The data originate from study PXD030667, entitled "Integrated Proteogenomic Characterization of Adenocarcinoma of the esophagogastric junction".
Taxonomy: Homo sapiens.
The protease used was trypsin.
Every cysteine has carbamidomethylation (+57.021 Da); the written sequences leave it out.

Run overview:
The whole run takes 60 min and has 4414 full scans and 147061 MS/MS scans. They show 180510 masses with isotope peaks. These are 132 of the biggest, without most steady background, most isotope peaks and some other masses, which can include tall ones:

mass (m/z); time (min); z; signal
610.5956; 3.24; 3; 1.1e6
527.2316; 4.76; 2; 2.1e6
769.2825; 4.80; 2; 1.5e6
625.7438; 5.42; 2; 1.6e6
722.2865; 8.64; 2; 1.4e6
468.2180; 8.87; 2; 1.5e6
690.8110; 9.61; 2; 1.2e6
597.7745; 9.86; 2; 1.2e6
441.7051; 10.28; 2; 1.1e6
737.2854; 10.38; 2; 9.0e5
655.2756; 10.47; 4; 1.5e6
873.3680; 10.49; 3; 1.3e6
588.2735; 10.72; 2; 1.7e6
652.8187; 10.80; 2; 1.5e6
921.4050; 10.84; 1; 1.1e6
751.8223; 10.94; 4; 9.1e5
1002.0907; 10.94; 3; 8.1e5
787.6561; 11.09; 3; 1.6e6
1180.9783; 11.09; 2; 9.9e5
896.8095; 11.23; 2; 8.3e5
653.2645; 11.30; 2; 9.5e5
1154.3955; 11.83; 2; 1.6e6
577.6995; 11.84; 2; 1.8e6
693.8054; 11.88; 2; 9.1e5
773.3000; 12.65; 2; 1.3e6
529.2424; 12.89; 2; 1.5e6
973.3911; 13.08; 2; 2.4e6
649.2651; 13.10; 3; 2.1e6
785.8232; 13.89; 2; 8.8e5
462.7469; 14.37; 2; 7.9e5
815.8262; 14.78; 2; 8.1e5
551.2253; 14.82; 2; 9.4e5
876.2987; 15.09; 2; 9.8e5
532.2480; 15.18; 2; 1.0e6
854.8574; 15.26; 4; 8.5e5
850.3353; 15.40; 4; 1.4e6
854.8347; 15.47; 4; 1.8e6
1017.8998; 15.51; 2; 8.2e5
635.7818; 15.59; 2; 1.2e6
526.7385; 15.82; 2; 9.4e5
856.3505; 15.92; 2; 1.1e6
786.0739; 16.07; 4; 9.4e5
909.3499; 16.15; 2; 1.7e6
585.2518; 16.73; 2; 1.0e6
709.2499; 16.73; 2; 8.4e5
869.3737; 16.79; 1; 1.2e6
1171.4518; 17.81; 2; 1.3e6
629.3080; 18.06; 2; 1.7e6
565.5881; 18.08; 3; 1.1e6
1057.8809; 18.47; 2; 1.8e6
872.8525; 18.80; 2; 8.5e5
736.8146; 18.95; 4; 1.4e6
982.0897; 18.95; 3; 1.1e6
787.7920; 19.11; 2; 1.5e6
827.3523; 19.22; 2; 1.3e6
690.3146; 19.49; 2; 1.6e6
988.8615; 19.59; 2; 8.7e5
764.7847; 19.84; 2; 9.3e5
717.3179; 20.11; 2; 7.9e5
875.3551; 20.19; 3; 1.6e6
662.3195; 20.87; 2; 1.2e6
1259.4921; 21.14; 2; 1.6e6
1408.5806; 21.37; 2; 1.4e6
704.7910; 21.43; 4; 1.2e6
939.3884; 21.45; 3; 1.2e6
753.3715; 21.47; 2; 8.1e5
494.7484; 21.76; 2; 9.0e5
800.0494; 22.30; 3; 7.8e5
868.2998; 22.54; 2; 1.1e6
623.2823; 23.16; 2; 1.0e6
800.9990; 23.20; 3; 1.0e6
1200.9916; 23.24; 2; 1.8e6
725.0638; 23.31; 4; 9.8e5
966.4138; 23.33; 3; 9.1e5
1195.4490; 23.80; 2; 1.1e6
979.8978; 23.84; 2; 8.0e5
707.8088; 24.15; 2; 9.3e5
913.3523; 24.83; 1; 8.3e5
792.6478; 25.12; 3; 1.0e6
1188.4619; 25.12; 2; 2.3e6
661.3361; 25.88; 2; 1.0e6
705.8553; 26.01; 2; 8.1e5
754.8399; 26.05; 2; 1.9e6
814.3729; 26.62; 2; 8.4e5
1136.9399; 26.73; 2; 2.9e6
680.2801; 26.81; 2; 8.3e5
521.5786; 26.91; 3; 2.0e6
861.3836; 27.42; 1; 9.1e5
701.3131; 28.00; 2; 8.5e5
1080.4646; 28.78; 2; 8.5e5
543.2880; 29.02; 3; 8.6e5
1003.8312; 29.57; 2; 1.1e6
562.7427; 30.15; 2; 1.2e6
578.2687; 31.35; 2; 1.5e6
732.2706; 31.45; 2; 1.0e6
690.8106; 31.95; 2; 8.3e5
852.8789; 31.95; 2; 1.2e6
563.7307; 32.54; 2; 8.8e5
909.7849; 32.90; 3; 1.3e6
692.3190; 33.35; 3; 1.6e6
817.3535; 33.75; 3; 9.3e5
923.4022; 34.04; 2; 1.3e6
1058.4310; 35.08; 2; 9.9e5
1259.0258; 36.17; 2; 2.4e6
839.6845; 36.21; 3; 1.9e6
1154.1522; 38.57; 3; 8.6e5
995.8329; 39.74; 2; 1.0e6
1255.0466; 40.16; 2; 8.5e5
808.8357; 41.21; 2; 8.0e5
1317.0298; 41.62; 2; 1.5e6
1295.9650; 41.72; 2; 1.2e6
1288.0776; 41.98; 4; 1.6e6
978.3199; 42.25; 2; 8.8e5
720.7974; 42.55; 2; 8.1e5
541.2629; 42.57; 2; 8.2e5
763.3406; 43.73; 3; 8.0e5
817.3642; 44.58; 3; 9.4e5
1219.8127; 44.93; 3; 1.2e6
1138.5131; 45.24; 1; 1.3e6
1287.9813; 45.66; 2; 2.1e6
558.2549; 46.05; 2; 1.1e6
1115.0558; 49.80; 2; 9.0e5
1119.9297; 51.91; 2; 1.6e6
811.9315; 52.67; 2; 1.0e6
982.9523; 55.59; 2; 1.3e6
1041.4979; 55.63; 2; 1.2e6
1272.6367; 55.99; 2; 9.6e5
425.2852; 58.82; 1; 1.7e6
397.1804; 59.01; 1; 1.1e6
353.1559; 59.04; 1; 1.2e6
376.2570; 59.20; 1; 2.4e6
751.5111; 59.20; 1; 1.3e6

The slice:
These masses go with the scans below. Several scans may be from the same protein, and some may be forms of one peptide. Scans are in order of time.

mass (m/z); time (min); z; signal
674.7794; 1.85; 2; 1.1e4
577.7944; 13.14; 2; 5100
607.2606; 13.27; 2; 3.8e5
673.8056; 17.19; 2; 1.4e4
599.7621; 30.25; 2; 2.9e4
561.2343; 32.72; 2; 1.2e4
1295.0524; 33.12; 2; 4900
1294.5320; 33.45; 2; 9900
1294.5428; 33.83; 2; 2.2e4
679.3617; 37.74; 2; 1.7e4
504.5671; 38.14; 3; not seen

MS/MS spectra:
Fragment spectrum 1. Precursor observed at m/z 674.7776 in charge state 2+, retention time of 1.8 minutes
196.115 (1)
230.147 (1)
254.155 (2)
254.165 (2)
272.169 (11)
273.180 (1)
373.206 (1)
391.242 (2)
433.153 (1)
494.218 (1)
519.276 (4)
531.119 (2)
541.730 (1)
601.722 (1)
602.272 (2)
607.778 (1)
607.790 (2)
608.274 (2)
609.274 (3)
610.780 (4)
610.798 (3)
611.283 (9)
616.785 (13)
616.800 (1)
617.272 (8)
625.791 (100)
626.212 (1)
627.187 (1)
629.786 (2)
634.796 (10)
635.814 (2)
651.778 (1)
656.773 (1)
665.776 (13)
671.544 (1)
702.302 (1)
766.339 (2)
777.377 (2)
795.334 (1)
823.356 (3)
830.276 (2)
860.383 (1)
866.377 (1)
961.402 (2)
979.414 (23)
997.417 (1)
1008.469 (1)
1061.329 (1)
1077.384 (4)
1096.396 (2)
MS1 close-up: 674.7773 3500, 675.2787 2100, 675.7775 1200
Assigned peaks: 272.169 y(2) | 830.276 y(7) | 254.165 b(2) | 519.276 b(4) | 766.339 b(6) | 823.356 b(7) | 1077.384 b(9) | 997.417 y(9)-H3PO4 | 373.206 b(3)-H2O | 979.414 b(9)-H3PO4 | 625.791 p-H3PO4 2+ | 665.776 p-H2O 2+
ID: RPHQSCGSS[Phospho]PR
Posterior probability: 0.85
Alternative assignments: RPHQSCGS[Phospho]SPR, probability 0.10
The doubt is over which residue is modified.

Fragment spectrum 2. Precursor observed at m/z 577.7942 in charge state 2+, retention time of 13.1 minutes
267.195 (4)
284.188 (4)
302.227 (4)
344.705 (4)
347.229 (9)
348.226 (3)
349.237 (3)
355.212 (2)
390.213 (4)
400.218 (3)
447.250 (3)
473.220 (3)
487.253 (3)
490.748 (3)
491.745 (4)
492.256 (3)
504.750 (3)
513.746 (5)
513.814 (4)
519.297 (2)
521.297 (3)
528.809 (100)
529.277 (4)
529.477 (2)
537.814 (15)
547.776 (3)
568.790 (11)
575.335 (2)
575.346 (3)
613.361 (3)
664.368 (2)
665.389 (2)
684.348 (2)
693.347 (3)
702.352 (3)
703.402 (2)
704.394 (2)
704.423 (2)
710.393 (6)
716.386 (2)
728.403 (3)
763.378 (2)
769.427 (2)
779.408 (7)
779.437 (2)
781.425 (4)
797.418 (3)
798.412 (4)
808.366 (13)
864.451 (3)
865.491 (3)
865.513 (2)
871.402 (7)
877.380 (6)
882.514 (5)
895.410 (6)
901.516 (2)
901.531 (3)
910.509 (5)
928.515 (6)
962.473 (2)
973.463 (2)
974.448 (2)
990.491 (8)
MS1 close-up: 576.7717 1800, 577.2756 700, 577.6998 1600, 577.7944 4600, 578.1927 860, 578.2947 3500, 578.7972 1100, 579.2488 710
Assigned peaks: 347.229 y(3) | 575.335 y(5) | 703.402 y(6) | 693.347 b(5) | 808.366 b(6) | 895.410 b(7) | 504.750 b(8) 2+ | 490.748 y(8)-H2O 2+ | 267.195 b(2)-H2O | 710.393 b(6)-H3PO4 | 797.418 b(7)-H3PO4 | 910.509 b(8)-H3PO4 | 990.491 b(8)-H2O | 528.809 p-H3PO4 2+ | 568.790 p-H2O 2+
ID: RKS[Phospho]QLDSLK
Posterior probability: 0.99
Alternative assignments: n/a

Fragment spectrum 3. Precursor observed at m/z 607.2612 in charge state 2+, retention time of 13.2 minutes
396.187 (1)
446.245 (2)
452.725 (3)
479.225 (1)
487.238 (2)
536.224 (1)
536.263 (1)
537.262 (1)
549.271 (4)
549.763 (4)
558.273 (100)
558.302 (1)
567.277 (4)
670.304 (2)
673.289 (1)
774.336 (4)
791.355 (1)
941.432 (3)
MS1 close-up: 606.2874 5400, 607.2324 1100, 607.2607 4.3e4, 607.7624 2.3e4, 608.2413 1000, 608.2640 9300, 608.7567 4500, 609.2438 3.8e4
Assigned peaks: 446.245 y(3) | 791.355 y(6) | 396.187 y(6) 2+ | 452.725 y(7) 2+ | 536.224 y(8) 2+ | 673.289 y(5)-NH3 | 774.336 y(6)-NH3 | 487.238 y(8)-H3PO4 2+ | 670.304 b(7)-H3PO4 | 941.432 b(9)-H3PO4 | 558.273 p-H3PO4 2+
ID: AAS[Phospho]LTEDRDR
Posterior probability: 0.99
Alternative assignments: n/a

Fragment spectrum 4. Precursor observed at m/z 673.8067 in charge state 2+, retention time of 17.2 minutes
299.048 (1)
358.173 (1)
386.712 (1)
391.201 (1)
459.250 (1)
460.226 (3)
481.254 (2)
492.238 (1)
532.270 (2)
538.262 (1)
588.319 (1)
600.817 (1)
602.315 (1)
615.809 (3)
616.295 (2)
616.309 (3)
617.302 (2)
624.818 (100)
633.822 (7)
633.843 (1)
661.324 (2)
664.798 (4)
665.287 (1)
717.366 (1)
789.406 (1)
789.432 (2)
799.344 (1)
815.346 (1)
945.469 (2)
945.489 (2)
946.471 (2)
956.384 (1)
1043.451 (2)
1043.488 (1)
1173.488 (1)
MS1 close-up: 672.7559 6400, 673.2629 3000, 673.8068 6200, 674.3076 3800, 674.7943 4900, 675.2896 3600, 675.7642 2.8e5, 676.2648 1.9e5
Assigned peaks: 532.270 y(4) | 661.324 y(5) | 789.406 y(6) | 391.201 b(3) | 815.346 b(6) | 1043.451 b(8) | 1173.488 y(9)-NH3 | 460.226 b(4)-H3PO4 | 588.319 b(5)-H3PO4 | 717.366 b(6)-H3PO4 | 945.489 b(8)-H3PO4 | 624.818 p-H3PO4 2+ | 664.798 p-H2O 2+ | 665.287 p-NH3 2+
ID: RSFS[Phospho]KEVEER
Posterior probability: 0.85
Alternative assignments: RS[Phospho]FSKEVEER, probability 0.15
The doubt is over which residue is modified.

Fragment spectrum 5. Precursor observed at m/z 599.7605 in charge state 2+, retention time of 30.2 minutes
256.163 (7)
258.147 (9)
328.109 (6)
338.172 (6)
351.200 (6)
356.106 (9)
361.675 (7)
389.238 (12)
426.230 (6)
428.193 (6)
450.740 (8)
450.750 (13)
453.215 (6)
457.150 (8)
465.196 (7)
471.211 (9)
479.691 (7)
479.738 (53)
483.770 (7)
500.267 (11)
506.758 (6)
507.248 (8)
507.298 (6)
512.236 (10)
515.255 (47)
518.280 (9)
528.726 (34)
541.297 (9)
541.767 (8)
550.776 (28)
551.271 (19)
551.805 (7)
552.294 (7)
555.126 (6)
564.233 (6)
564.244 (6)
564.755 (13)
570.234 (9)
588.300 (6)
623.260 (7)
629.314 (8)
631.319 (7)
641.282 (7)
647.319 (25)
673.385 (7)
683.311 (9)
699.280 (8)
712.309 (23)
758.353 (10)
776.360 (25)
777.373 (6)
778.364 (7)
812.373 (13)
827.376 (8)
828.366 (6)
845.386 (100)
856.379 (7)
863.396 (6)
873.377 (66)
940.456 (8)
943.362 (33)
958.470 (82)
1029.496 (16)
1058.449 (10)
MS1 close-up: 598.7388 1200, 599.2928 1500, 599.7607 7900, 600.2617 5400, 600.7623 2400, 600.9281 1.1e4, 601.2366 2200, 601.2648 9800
Assigned peaks: 389.238 y(3) | 518.280 y(4) | 647.319 y(5) | 776.360 y(6) | 943.362 y(7) | 528.726 y(8) 2+ | 564.244 y(9) 2+ | 256.163 b(3) | 258.147 y(2)-H2O | 500.267 y(4)-H2O | 629.314 y(5)-H2O | 758.353 y(6)-H2O | 845.386 y(7)-H3PO4 | 958.470 y(8)-H3PO4 | 479.738 y(8)-H3PO4 2+ | 1029.496 y(9)-H3PO4 | 515.255 y(9)-H3PO4 2+ | 712.309 b(7)-H3PO4 | 550.776 p-H3PO4 2+ | 555.126 internal S[Phospho]EEE
ID: AALS[Phospho]EEELEK
Posterior probability: 0.99
Alternative assignments: n/a

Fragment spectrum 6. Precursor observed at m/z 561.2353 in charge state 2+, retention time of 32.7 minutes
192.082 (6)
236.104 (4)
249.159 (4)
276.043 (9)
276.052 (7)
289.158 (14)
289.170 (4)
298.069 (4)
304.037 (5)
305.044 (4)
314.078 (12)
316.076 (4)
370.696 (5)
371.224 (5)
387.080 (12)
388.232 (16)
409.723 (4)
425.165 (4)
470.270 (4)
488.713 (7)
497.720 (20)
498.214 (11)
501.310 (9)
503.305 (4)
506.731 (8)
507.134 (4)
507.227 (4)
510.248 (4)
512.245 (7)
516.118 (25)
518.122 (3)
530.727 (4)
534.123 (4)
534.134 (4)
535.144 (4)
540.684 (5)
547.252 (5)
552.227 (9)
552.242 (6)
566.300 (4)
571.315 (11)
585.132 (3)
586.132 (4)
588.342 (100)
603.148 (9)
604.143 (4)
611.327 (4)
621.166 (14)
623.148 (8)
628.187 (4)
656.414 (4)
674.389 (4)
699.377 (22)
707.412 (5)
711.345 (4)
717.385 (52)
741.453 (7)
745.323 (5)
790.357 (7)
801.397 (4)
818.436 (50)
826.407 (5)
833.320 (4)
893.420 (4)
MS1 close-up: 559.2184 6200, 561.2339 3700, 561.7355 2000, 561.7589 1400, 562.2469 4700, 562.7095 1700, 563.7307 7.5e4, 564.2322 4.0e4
Assigned peaks: 388.232 y(3) | 501.310 y(4) | 588.342 y(5) | 534.134 b(4) | 621.166 b(5) | 571.315 y(5)-NH3 | 516.118 b(4)-H2O | 603.148 b(5)-H2O | 604.143 b(5)-NH3 | 512.245 p-H3PO4 2+ | 552.242 p-H2O 2+
ID: AKS[Phospho]S[Phospho]SLNVR
Posterior probability: 0.70
Alternative assignments: something unlisted, probability 0.30

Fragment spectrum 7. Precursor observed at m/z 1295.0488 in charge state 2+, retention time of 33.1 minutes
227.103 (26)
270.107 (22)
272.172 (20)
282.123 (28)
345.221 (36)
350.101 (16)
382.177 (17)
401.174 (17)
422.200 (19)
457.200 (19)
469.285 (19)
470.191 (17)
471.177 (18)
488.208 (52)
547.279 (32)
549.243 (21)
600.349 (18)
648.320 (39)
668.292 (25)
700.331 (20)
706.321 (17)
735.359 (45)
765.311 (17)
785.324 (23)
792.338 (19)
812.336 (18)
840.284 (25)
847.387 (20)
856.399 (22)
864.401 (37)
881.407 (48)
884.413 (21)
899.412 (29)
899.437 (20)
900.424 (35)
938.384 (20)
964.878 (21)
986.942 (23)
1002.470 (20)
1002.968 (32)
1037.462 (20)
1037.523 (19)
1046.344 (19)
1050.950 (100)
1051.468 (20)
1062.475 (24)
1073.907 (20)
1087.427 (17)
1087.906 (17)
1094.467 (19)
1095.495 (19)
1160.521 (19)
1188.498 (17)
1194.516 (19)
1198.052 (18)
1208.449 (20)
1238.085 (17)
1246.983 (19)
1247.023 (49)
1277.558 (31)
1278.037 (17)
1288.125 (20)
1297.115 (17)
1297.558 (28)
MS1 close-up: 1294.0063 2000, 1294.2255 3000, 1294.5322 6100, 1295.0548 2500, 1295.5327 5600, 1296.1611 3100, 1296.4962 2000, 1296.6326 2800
Assigned peaks: 345.221 y(3) | 547.279 y(5) | 648.320 y(6) | 735.359 y(7) | 864.401 y(8) | 938.384 y(19) 2+ | 1050.950 y(21) 2+ | 1094.467 y(22) 2+ | 401.174 b(4) | 488.208 b(5) | 899.412 b(9) | 1002.470 y(10)-H2O | 470.191 b(5)-H2O | 471.177 b(5)-NH3 | 881.407 b(9)-H2O
ID: SANQSPQSVGSSGVDS[Phospho]GVESTSDGLR selected as M+1
Posterior probability: 0.75
Alternative assignments: SANQSPQSVGS[Phospho]SGVDSGVESTSDGLR selected as M+1, probability 0.10; SANQSPQSVGSS[Phospho]GVDSGVESTSDGLR selected as M+1, probability 0.05
The doubt is over which residue is modified.

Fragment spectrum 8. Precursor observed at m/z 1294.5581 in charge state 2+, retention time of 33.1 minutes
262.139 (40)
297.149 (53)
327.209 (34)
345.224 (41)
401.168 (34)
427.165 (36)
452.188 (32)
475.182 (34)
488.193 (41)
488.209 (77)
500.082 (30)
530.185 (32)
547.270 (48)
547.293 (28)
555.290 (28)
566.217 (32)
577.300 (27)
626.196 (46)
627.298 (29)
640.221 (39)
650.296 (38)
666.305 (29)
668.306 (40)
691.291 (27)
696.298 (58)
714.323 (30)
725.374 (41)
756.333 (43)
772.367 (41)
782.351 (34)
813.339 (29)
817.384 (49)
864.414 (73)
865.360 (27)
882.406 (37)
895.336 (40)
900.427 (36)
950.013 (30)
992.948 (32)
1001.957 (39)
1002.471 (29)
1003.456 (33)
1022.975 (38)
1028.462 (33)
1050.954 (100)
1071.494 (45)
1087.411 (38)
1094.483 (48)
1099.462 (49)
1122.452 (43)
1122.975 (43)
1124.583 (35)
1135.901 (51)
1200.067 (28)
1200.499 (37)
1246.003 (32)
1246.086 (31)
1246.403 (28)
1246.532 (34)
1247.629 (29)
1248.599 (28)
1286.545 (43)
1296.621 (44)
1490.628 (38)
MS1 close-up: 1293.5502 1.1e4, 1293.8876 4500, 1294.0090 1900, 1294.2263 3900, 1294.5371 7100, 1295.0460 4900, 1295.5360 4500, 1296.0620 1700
Assigned peaks: 345.224 y(3) | 547.293 y(5) | 864.414 y(8) | 1050.954 y(21) 2+ | 1094.483 y(22) 2+ | 488.209 b(5) | 1002.471 y(10)-H2O | 1003.456 y(10)-NH3 | 1001.957 y(21)-H3PO4 2+ | 696.298 b(7)-NH3 | 782.351 b(8)-H2O | 882.406 b(9)-NH3
ID: SANQSPQSVGSSGVDS[Phospho]GVESTSDGLR
Posterior probability: 0.45
Alternative assignments: SANQSPQSVGSSGVDSGVES[Phospho]TSDGLR, probability 0.05; something unlisted, probability 0.50
The doubt is over which residue is modified.

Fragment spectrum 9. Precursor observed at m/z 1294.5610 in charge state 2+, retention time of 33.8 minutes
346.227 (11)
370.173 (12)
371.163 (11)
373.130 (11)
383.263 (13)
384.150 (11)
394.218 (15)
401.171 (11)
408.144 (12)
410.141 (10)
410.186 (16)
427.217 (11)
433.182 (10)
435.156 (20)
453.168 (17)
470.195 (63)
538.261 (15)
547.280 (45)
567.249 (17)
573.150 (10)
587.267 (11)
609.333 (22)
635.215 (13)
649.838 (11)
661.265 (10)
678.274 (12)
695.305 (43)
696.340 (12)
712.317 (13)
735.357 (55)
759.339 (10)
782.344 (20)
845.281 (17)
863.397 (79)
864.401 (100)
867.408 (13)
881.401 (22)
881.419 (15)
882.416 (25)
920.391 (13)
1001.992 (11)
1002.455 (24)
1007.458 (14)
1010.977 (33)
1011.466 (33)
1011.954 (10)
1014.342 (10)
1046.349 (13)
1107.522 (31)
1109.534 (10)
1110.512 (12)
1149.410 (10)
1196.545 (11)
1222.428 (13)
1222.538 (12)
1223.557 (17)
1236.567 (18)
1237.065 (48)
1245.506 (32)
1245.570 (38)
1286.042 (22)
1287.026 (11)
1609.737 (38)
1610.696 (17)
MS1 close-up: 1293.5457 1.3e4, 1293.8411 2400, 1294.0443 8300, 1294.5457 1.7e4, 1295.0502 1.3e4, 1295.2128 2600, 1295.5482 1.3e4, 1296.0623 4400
Assigned peaks: 547.280 y(5) | 735.357 y(7) | 864.401 y(8) | 1107.522 y(11) | 1222.538 y(12) | 1609.737 y(17) | 1010.977 y(21) 2+ | 401.171 b(4) | 1002.455 y(21)-NH3 2+ | 1109.534 y(23)-H3PO4 2+ | 384.150 b(4)-NH3 | 470.195 b(5)-H3PO4 | 567.249 b(6)-H3PO4 | 695.305 b(7)-H3PO4 | 782.344 b(8)-H3PO4 | 881.419 b(9)-H3PO4 | 1245.570 p-H3PO4 2+ | 1286.042 p-NH3 2+
ID: SANQS[Phospho]PQSVGSSGVDSGVESTSDGLR
Posterior probability: 0.85
Alternative assignments: something unlisted, probability 0.15

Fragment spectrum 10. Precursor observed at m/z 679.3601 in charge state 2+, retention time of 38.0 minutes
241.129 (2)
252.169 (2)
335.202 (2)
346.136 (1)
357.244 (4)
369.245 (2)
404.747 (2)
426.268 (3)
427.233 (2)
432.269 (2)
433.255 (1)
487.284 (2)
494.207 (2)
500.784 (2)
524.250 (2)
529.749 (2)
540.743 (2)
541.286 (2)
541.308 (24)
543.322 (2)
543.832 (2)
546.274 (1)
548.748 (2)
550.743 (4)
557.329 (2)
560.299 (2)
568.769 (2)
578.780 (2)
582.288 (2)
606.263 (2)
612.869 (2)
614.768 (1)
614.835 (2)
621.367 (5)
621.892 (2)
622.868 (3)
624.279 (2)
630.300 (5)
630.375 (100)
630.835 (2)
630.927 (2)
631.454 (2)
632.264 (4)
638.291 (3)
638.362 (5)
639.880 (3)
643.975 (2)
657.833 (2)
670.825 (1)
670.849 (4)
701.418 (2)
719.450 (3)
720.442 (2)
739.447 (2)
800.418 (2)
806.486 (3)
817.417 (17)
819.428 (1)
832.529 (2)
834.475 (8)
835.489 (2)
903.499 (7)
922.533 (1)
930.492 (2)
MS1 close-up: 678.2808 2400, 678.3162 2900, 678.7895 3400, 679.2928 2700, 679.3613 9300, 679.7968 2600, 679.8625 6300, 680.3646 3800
Assigned peaks: 357.244 y(3) | 524.250 y(4) | 817.417 y(7) | 930.492 y(8) | 541.308 b(5) | 638.362 b(6) | 834.475 b(8) | 426.268 y(4)-H3PO4 | 719.450 y(7)-H3PO4 | 832.529 y(8)-H3PO4 | 903.499 b(9)-H3PO4 | 500.784 b(10)-H3PO4 2+ | 557.329 b(11)-H3PO4 2+ | 806.486 a(8) | 630.375 p-H3PO4 2+ | 670.849 p-NH3 2+
ID: REAALPPVS[Phospho]PLK
Posterior probability: 0.99
Alternative assignments: n/a

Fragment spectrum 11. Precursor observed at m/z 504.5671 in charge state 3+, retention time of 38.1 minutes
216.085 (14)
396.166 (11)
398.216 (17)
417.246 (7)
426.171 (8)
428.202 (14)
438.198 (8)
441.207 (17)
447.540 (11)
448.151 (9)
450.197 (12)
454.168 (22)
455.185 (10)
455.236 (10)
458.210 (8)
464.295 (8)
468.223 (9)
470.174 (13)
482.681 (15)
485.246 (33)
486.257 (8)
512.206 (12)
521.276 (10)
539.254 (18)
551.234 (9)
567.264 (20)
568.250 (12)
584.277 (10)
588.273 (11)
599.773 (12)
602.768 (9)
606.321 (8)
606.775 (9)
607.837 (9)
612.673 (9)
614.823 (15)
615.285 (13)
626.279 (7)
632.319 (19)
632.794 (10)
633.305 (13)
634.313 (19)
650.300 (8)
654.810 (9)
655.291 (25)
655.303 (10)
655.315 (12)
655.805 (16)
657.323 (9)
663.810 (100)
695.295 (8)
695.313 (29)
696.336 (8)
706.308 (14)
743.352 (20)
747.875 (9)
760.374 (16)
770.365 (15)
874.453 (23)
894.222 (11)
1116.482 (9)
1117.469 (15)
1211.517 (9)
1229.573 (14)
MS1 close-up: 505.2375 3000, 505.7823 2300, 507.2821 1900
Assigned peaks: 398.216 y(3) | 485.246 y(4) | 632.319 y(5) | 760.374 y(6) | 1116.482 y(8) | 1229.573 y(9) | 615.285 y(9) 2+ | 663.810 y(10) 2+ | 468.223 y(4)-NH3 | 743.352 y(6)-NH3 | 606.775 y(9)-NH3 2+ | 654.810 y(10)-H2O 2+ | 655.303 y(10)-NH3 2+ | 1211.517 b(10)-NH3 | 695.313 internal PIY[Phospho]IQ | 655.315 y(10)-H2O 2+ isotope
ID: GQPIY[Phospho]IQFSNHK
Posterior probability: 0.99
Alternative assignments: n/a

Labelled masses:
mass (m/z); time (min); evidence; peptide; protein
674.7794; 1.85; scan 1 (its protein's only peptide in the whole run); RPHQSCGSS[Phospho]PR (site uncertain); NLRC5 (rests on one peptide)
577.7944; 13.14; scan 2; RKS[Phospho]QLDSLK; LPIN1
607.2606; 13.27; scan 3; AAS[Phospho]LTEDRDR; EIF4G1
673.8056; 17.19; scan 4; RSFS[Phospho]KEVEER (site uncertain); EIF4G1
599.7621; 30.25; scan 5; AALS[Phospho]EEELEK; EIF4G1
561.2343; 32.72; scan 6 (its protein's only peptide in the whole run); AKS[Phospho]S[Phospho]SLNVR (uncertain); RASAL1, if the peptide is right (rests on one peptide)
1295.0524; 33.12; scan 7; SANQSPQSVGSSGVDS[Phospho]GVESTSDGLR selected as M+1 (site uncertain); LPIN1
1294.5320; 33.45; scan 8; SANQSPQSVGSSGVDS[Phospho]GVESTSDGLR (only a guess); LPIN1, if the peptide is right
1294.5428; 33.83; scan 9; SANQS[Phospho]PQSVGSSGVDSGVESTSDGLR; LPIN1
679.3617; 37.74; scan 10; REAALPPVS[Phospho]PLK; EIF4G1
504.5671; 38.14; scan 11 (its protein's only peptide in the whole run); GQPIY[Phospho]IQFSNHK; PTBP1 (rests on one peptide)

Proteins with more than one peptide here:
- Scans 2, 7 and 9: 2 peptides of Phosphatidate phosphatase LPIN1 (LPIN1, Q14693). These scans cover residues 160-168 and 434-459 of its 890 residues. Scan 8 may belong here too.
- Scans 3, 4, 5 and 10: 4 peptides of Eukaryotic translation initiation factor 4 gamma 1 (EIF4G1, Q04637). These scans cover residues 1184-1193, 1207-1216 and 1223-1244 of its 1599 residues.